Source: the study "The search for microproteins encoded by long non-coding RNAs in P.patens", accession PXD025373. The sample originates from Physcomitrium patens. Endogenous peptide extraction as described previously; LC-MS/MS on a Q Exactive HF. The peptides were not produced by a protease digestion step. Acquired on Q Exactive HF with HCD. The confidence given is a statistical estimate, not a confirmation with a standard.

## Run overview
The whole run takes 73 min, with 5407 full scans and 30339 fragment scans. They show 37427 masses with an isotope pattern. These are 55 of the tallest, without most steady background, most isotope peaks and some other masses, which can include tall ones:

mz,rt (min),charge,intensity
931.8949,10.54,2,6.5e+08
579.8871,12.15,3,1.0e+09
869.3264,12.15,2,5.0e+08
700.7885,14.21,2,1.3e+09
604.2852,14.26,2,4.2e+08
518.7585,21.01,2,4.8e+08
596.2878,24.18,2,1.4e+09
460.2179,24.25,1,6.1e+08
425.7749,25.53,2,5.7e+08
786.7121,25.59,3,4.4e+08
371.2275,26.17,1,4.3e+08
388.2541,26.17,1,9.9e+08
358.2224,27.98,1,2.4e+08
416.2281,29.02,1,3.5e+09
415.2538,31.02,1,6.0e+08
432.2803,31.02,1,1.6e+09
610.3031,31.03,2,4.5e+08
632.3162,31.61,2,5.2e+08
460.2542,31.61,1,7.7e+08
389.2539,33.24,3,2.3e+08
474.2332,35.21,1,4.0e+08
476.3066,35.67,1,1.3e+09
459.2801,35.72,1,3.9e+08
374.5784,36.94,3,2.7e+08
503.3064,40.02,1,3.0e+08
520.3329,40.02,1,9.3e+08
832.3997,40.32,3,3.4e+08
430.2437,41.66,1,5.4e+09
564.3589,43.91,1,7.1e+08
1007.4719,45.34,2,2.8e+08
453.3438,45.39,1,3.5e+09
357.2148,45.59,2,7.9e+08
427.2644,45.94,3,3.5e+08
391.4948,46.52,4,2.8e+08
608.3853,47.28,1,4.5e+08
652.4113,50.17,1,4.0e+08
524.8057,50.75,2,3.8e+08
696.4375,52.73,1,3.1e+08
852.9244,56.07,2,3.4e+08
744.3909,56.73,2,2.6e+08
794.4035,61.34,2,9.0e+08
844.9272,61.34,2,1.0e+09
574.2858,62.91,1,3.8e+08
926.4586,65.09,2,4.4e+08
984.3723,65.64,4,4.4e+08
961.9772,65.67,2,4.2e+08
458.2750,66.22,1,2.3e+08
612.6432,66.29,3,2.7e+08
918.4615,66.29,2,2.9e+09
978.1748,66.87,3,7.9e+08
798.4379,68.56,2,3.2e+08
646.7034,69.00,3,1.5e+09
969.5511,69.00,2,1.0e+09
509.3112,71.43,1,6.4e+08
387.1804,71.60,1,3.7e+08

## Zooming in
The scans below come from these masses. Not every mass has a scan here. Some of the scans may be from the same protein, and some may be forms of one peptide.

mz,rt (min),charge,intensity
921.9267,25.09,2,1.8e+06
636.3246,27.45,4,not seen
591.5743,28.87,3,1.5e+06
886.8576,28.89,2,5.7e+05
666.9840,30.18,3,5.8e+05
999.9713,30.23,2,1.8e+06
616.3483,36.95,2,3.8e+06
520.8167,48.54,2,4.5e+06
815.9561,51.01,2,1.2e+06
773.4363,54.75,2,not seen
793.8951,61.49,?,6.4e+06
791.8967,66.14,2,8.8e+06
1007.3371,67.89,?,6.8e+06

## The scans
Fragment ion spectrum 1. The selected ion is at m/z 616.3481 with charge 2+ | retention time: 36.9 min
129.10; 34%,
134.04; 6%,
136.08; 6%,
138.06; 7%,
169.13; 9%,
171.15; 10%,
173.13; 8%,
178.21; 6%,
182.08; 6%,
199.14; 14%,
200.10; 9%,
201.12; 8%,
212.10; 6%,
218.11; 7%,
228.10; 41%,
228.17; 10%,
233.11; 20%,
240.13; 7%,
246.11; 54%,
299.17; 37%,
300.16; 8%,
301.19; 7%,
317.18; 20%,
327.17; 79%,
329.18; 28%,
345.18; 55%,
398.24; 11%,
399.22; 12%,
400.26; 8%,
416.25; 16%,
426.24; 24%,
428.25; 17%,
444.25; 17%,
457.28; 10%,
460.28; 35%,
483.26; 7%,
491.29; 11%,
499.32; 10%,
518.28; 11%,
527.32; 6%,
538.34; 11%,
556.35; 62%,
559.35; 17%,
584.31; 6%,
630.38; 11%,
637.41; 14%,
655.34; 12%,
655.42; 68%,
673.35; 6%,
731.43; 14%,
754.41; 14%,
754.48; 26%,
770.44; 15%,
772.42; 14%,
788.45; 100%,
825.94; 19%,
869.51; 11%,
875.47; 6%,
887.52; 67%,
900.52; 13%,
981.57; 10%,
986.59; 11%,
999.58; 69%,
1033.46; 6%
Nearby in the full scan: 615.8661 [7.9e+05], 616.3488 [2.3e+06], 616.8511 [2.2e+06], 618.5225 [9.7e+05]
Peptide call: SGTVVGTAVKVVD (0.99)
Assignments: y1 at 134.04; int VV-28 at 171.15; int TV-28 at 173.13; int VV at 199.14; int TV at 201.12; a3 at 218.11; b3-18 at 228.10; int VK at 228.17; y2 at 233.11; b3 at 246.11; a4 at 317.18; b4-18 at 327.17; int VGTA at 329.18; b4 at 345.18; int TAVK at 400.26; a5 at 416.25; b5-18 at 426.24; b5 at 444.25; y4 at 460.28; b6-18 at 483.26; b11-18^2 at 491.29; y5 at 559.35; b7-18 at 584.31; y6 at 630.38; b8-18 at 655.34; b8 at 673.35; y7 at 731.43; b9-18 at 754.41; y8-18 at 770.44; b9 at 772.42; y8 at 788.45; y9-18 at 869.51; y9 at 887.52; b10 at 900.52; b11-18 at 981.57; y10 at 986.59; b11 at 999.58

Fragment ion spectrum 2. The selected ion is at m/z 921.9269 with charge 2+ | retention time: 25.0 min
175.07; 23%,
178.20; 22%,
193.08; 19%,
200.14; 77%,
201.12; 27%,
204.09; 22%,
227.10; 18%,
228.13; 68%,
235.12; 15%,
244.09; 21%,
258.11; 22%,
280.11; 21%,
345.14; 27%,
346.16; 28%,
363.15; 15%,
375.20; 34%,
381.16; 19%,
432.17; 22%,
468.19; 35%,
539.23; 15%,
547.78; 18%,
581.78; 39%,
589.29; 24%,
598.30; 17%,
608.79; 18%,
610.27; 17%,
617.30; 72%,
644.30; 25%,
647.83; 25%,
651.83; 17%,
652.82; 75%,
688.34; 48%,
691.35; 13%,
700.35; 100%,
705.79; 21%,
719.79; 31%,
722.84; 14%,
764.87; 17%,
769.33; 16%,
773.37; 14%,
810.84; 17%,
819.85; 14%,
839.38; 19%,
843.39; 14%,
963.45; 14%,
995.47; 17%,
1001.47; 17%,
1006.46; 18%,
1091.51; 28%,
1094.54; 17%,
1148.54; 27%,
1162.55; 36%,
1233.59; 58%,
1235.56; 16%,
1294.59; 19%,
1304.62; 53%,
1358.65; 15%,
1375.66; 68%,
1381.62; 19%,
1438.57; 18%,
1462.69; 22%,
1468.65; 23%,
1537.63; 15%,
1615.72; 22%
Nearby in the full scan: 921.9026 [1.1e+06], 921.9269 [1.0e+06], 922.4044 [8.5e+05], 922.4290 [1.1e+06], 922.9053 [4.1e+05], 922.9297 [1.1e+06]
Peptide call: NIFSSGNKDQAAAASTSSS (0.99)
Assignments: y2-18 at 175.07; y2 at 193.08; a2 at 200.14; b2 at 228.13; int DQ at 244.09; y3 at 280.11; y4-18 at 363.15; b3 at 375.20; y4 at 381.16; y5 at 468.19; y6 at 539.23; b11^2 at 581.78; b12-17^2 at 608.79; y7 at 610.27; b12^2 at 617.30; b13-17^2 at 644.30; b13^2 at 652.82; b14^2 at 688.34; b15-18^2 at 722.84; b16-18^2 at 773.37; b9 at 963.45; b10 at 1091.51; b11 at 1162.55; b12 at 1233.59; y14 at 1294.59; b13 at 1304.62; b14-17 at 1358.65; b14 at 1375.66; y15 at 1381.62; b15 at 1462.69; y16 at 1468.65; y17 at 1615.72

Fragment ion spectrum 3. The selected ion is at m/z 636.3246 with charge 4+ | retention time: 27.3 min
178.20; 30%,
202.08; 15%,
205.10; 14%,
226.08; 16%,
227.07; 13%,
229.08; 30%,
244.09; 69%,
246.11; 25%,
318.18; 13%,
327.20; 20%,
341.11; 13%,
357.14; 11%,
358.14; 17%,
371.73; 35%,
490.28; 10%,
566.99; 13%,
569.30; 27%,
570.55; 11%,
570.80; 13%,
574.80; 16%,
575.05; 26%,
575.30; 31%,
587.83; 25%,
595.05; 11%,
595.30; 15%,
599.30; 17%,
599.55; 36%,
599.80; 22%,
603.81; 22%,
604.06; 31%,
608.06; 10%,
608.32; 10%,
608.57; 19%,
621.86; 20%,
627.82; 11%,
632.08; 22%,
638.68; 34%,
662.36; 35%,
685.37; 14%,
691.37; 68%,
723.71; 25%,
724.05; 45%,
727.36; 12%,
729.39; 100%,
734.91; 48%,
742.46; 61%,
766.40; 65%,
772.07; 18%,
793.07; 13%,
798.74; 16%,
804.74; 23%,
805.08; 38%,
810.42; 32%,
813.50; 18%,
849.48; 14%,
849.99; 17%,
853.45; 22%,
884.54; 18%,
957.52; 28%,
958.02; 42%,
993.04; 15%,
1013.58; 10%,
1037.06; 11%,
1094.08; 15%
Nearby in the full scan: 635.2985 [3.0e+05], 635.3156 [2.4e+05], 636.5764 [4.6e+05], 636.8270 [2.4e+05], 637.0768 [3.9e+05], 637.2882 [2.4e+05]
Peptide call: [+42.0106]-ADQNSASETKPETKEAAPAKKLW (0.99)
Assignments: int NS at 202.08; y1 at 205.10; b2 at 229.08; int DQ at 244.09; int SAS at 246.11; y2 at 318.18; int TKP at 327.20; b3 at 357.14; int DQN at 358.14; y6^2 at 371.73; y13^3 at 490.28; y22^4 at 608.06; y22^4 iso1 at 608.32; y22^4 iso2 at 608.57; y11^2 at 621.86; precursor-17^4 at 632.08; y17^3 at 638.68; y18^3 at 662.36; y19^3 at 691.37; y20^3 at 729.39; y13^2 at 734.91; y6 at 742.46; y21^3 at 772.07; y22^3 at 810.42; y7 at 813.50; y15^2 at 849.48; y15^2 iso1 at 849.99; y8 at 884.54; y17^2 at 957.52; y17^2 iso1 at 958.02; y18^2 at 993.04; y9 at 1013.58

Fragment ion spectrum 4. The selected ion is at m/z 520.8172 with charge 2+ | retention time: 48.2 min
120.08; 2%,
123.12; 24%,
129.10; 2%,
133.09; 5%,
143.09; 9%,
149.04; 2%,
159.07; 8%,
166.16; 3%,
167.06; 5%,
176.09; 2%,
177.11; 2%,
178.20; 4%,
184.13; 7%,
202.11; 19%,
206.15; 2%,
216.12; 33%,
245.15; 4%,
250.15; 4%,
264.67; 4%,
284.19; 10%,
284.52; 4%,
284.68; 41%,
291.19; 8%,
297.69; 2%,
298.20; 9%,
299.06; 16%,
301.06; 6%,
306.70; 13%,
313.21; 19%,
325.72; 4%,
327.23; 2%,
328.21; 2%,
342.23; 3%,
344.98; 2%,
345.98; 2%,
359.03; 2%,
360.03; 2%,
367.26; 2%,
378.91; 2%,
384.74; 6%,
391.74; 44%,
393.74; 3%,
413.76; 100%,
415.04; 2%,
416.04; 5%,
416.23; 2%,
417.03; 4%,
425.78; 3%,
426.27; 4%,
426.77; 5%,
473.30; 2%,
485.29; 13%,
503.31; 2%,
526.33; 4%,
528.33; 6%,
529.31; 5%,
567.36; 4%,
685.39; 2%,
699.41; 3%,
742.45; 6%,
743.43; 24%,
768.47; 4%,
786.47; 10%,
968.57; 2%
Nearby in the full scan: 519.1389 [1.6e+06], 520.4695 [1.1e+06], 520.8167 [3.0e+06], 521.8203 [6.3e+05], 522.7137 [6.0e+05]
Peptide call: unknown

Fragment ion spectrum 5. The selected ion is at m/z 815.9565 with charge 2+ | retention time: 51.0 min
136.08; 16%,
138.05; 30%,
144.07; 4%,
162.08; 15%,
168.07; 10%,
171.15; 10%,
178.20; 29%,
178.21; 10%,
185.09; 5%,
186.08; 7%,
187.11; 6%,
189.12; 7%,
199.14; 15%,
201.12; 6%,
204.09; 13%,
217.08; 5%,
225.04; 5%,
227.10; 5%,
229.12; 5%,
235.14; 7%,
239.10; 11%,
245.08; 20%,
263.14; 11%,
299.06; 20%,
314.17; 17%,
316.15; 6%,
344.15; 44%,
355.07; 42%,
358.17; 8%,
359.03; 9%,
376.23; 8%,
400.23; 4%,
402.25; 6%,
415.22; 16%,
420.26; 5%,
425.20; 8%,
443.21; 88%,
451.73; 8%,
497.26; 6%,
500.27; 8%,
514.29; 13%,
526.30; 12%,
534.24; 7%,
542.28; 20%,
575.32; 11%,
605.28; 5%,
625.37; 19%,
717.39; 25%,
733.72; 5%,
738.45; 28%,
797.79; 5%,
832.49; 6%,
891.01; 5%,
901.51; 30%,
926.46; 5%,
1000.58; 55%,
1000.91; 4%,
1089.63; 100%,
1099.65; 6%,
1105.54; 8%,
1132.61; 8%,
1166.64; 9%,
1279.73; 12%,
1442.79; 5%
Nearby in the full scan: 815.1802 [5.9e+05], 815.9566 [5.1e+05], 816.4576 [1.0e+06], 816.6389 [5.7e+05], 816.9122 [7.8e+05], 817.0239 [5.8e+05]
Peptide call: VVDEVPATAGKVIYVA (0.90)
Assignments: imm(Y) at 136.08; a2 at 171.15; y2 at 189.12; b2 at 199.14; b3 at 314.17; int VDE at 344.15; a4 at 415.22; b4-18 at 425.20; b4 at 443.21; a5 at 514.29; int PATAGK at 526.30; b5 at 542.28; b12-17^2 at 575.32; y11 at 1089.63; b12 at 1166.64; b13 at 1279.73; b14 at 1442.79

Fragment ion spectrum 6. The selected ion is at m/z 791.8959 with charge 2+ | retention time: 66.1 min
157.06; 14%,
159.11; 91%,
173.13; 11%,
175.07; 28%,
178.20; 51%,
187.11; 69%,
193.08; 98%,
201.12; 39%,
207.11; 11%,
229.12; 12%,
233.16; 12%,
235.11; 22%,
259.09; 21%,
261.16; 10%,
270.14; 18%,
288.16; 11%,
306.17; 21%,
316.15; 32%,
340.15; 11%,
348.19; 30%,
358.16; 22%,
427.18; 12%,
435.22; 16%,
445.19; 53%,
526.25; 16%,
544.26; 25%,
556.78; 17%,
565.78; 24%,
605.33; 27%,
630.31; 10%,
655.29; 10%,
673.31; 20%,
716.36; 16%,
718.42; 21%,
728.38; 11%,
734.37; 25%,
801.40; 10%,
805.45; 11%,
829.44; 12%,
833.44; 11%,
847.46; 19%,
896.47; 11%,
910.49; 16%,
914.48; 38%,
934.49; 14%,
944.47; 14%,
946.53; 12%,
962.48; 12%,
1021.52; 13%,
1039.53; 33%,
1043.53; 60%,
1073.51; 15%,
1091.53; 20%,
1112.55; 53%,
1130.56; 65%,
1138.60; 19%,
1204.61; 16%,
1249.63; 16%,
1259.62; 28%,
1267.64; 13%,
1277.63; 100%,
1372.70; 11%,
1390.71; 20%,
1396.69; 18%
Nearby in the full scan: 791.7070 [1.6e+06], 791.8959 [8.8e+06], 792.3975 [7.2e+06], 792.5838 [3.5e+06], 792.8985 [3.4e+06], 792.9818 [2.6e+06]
Peptide call: SVEEVEKLESFLSS (0.99)
Assignments: a2 at 159.11; int LS-28 at 173.13; y2-18 at 175.07; b2 at 187.11; y2 at 193.08; int LS at 201.12; int SF-28 at 207.11; int VE at 229.12; int FL-28 at 233.16; int SF at 235.11; int EE at 259.09; int FL at 261.16; a3 at 288.16; y3 at 306.17; b3 at 316.15; int VEE-18 at 340.15; int SFL at 348.19; int VEE at 358.16; b4-18 at 427.18; y4-18 at 435.22; b4 at 445.19; b5-18 at 526.25; b5 at 544.26; b10-18^2 at 556.78; b10^2 at 565.78; b11-18^2 at 630.31; b6-18 at 655.29; b6 at 673.31; b7 at 801.40; b8-18 at 896.47; y8 at 910.49; b8 at 914.48; y9-18 at 1021.52; y9 at 1039.53; b9 at 1043.53; b10-18 at 1112.55; b10 at 1130.56; y10 at 1138.60; y11-18 at 1249.63; b11-18 at 1259.62; y11 at 1267.64; b11 at 1277.63; b12-18 at 1372.70; b12 at 1390.71; y12 at 1396.69

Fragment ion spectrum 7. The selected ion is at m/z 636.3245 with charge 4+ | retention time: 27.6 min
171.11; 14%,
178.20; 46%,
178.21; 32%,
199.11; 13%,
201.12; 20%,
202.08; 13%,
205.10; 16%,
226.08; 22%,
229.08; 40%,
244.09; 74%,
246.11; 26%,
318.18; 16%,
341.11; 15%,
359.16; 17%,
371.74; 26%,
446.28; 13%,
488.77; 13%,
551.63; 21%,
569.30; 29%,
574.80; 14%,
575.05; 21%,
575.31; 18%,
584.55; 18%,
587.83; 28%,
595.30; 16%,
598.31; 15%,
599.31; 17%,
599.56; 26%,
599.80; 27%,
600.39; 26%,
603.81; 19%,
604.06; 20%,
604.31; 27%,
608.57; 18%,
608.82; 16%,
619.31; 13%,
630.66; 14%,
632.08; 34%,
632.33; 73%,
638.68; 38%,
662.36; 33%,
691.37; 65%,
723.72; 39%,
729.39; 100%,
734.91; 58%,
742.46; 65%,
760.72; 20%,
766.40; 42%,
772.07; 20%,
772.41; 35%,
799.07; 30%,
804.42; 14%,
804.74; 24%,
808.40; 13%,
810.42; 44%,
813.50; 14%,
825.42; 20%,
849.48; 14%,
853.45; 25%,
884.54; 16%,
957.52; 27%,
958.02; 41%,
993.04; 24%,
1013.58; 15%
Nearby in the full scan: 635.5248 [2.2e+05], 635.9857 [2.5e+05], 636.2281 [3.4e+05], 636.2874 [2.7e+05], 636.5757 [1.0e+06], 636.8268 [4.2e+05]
The same precursor as scan 3 and at about the same time. Shared peaks include that scan's y17^2, y17^3, y18^2, y18^3, y19^3, y20^3, y21^3 and y22^3.
Peptide call: [+42.0106]-ADQNSASETKPETKEAAPAKKLW (0.99)
Assignments: y1 at 205.10; b2 at 229.08; int SAS at 246.11; y2 at 318.18; y6^2 at 371.74; y3 at 446.28; y17^3 at 638.68; y18^3 at 662.36; y19^3 at 691.37; y20^3 at 729.39; y13^2 at 734.91; y6 at 742.46; y21^3 at 772.07; y21^3 iso1 at 772.41; y22^3 at 810.42; y7 at 813.50; y15^2 at 849.48; y8 at 884.54; y17^2 at 957.52; y17^2 iso1 at 958.02; y18^2 at 993.04; y9 at 1013.58

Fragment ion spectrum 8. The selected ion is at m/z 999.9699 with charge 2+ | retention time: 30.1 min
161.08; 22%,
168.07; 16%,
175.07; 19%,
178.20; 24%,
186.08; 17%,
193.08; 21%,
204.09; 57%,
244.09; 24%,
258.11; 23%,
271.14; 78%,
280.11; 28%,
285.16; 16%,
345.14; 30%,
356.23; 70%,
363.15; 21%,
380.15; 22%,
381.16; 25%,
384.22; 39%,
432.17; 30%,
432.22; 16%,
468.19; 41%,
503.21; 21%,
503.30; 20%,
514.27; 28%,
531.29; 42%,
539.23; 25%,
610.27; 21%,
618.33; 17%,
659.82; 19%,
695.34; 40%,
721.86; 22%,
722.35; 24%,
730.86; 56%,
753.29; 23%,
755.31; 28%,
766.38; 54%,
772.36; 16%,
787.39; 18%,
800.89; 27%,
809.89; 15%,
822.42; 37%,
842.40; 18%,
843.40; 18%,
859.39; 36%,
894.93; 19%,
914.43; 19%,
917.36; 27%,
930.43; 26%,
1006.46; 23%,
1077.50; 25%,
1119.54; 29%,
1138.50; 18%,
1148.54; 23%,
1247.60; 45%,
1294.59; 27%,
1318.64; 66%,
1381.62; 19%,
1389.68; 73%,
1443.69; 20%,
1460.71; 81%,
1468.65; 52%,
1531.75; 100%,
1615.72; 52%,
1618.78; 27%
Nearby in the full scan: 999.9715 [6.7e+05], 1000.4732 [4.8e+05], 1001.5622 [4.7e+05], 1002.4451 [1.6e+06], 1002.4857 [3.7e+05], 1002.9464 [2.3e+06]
Relative to scan 2, this peptide measures about 156.09 Da heavier. Recurring here: scan 2's y4, y5, y6, y7, y14, y15, y16 and y17. Moved by the same mass: scan 2's b2 to 384.22 (b4 here), b3 to 531.29 (b5 here), b9 to 1119.54 (b11 here), b10 to 1247.60 (b12 here), b11 to 1318.64 (b13 here).
Peptide call: VGNIFSSGNKDQAAAASTSSS (0.99)
Assignments: y2-18 at 175.07; y2 at 193.08; int DQ at 244.09; b3 at 271.14; y3 at 280.11; int GNI at 285.16; a4 at 356.23; y4-18 at 363.15; y4 at 381.16; b4 at 384.22; int GNIF at 432.22; y5 at 468.19; a5 at 503.30; b5-17 at 514.27; b5 at 531.29; y6 at 539.23; y7 at 610.27; b6 at 618.33; b13^2 at 659.82; b14^2 at 695.34; b15-18^2 at 721.86; b15-17^2 at 722.35; b15^2 at 730.86; b16^2 at 766.38; b17-18^2 at 800.89; b17^2 at 809.89; b9-17 at 859.39; b19-18^2 at 894.93; b11 at 1119.54; b12 at 1247.60; y14 at 1294.59; b13 at 1318.64; y15 at 1381.62; b14 at 1389.68; b15-17 at 1443.69; b15 at 1460.71; y16 at 1468.65; b16 at 1531.75; y17 at 1615.72; b17 at 1618.78

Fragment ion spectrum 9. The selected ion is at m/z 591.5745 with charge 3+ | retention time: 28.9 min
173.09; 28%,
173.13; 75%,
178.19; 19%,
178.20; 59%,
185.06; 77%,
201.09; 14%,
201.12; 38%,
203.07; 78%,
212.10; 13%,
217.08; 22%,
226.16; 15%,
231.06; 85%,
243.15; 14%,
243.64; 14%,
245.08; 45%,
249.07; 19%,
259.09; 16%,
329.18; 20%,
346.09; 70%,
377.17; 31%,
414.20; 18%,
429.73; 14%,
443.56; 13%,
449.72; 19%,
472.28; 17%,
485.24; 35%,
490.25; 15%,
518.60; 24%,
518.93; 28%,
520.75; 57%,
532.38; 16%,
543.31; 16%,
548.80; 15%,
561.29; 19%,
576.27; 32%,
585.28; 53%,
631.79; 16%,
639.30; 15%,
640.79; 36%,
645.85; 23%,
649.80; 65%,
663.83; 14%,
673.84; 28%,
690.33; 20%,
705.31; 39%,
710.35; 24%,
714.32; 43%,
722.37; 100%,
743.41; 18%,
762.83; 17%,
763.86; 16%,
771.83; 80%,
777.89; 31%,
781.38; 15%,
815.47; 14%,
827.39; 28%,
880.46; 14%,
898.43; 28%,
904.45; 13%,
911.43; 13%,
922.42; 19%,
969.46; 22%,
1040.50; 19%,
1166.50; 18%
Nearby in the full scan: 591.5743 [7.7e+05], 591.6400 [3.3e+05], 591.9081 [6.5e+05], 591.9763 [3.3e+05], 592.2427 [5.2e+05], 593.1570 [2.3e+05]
Peptide call: DDDEEEAAAHEALKDD (0.99)
Assignments: int EA-28 at 173.09; int EA at 201.09; a2 at 203.07; int DE-28 at 217.08; b2 at 231.06; int DE at 245.08; y2 at 249.07; int EE at 259.09; b3 at 346.09; y3 at 377.17; y7^2 at 414.20; y8^2 at 449.72; y9^2 at 485.24; y4 at 490.25; y10^2 at 520.75; y5 at 561.29; y11-18^2 at 576.27; y11^2 at 585.28; y12-18^2 at 640.79; y12^2 at 649.80; y6 at 690.33; y13-18^2 at 705.31; y13^2 at 714.32; b14^2 at 762.83; y14^2 at 771.83; y7 at 827.39; y8 at 898.43; y9 at 969.46; y10 at 1040.50
Probably co-isolated: SIQPSDTDLGSKAPKEV/3 at m/z 591.31, with b2 at 201.12; b3 at 329.18; y4 at 472.28; y5 at 543.31; y8 at 815.47

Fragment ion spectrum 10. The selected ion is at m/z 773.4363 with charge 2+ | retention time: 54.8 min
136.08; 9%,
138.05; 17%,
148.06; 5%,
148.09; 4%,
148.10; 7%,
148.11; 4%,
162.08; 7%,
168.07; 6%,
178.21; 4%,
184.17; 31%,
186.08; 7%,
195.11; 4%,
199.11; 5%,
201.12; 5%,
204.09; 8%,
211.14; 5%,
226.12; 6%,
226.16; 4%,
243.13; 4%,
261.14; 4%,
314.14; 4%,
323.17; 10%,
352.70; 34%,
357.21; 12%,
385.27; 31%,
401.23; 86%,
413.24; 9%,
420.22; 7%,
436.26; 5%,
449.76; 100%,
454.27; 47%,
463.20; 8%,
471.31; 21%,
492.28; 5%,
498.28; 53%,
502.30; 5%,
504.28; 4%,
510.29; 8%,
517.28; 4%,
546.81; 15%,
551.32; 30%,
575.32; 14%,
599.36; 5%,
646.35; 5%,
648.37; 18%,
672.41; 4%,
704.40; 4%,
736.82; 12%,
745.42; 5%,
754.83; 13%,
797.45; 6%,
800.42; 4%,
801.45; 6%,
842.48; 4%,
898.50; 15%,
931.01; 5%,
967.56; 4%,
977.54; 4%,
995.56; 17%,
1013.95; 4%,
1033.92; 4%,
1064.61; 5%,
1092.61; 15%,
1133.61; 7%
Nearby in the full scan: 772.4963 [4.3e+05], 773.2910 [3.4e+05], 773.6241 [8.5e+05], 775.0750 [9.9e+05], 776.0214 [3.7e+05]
Peptide call: LPTPTPPPPPPPPQL (0.95)
Assignments: b2 at 211.14; y2-17 at 243.13; int PPQ at 323.17; y3 at 357.21; int PPPQ at 420.22; y4-18 at 436.26; y4 at 454.27; b5-18 at 492.28; b5 at 510.29; int PPPPQ at 517.28; y5 at 551.32; y6 at 648.37; b7 at 704.40; y7 at 745.42; b8 at 801.45; y8 at 842.48; b9 at 898.50; a10 at 967.56; b10-18 at 977.54; b10 at 995.56; a11 at 1064.61; b11 at 1092.61

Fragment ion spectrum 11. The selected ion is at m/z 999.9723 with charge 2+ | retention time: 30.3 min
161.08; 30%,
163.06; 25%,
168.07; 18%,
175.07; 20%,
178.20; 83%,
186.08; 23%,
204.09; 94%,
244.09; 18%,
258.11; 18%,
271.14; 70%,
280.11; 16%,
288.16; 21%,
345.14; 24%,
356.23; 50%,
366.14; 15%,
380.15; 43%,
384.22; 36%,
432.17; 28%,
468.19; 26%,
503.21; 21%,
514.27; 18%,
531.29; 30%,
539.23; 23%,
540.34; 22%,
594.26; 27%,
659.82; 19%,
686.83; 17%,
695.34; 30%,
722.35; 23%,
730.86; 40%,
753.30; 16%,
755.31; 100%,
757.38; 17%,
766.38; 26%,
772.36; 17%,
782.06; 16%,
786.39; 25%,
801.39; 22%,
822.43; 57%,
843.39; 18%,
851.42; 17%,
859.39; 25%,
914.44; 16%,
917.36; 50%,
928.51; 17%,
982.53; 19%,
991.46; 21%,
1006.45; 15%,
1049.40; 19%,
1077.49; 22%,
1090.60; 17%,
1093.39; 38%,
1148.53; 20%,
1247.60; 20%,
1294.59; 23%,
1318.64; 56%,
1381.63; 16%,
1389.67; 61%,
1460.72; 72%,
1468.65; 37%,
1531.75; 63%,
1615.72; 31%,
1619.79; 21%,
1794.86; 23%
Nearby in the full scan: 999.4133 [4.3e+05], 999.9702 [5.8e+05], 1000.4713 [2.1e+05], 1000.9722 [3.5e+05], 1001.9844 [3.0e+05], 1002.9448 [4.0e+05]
The same precursor as scan 8 and at about the same time. Shared peaks include that scan's b16^2, y3, y5, y6, y14, y15, y16 and y17.
Peptide call: VGNIFSSGNKDQAAAASTSSS (0.99)
Assignments: y2-18 at 175.07; int DQ at 244.09; b3 at 271.14; y3 at 280.11; a4 at 356.23; b4 at 384.22; y5 at 468.19; b5-17 at 514.27; b5 at 531.29; y6 at 539.23; b13^2 at 659.82; b14-17^2 at 686.83; b14^2 at 695.34; b15-17^2 at 722.35; b15^2 at 730.86; b16-18^2 at 757.38; b16^2 at 766.38; b18-18^2 at 851.42; b9-17 at 859.39; precursor-17^2 at 991.46; b12 at 1247.60; y14 at 1294.59; b13 at 1318.64; y15 at 1381.63; b14 at 1389.67; b15 at 1460.72; y16 at 1468.65; b16 at 1531.75; y17 at 1615.72

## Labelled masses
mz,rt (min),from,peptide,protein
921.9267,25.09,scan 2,NIFSSGNKDQAAAASTSSS,Thioredoxin domain-containing protein (A0A2K1JKV6)
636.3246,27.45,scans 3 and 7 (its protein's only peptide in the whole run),[+42.0106]-ADQNSASETKPETKEAAPAKKLW,RNA helicase (A0A2K1L2V1) (rests on one peptide)
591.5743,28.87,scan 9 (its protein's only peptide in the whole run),DDDEEEAAAHEALKDD,Protein GPR107 (A9RYU2) (rests on one peptide)
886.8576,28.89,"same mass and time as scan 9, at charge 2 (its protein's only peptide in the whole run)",DDDEEEAAAHEALKDD,Protein GPR107 (A9RYU2) (rests on one peptide)
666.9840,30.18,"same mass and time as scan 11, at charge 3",VGNIFSSGNKDQAAAASTSSS,Thioredoxin domain-containing protein (A0A2K1JKV6)
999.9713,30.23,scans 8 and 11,VGNIFSSGNKDQAAAASTSSS,Thioredoxin domain-containing protein (A0A2K1JKV6)
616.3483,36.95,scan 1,SGTVVGTAVKVVD,Uncharacterized protein (A0A2K1JDS1)
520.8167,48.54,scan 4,unassigned,-
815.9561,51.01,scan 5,VVDEVPATAGKVIYVA,Uncharacterized protein (A0A2K1JDS1)
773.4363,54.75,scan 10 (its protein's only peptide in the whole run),LPTPTPPPPPPPPQL,Zinc finger PHD-type domain-containing protein (A0A2K1J3P1) (rests on one peptide)
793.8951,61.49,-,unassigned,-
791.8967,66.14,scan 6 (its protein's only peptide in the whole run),SVEEVEKLESFLSS,fructose-bisphosphatase (A9RP60) (rests on one peptide)
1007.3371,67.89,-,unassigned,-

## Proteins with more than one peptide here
- Scans 1 and 5: 2 peptides of Uncharacterized protein (PHYPA_019951, A0A2K1JDS1). These scans cover residues 30-55 of its 168 residues.
- Scans 2, 8 and 11: 2 peptides of Thioredoxin domain-containing protein (LOC112290234, A0A2K1JKV6). These scans cover residues 217-237 of its 237 residues.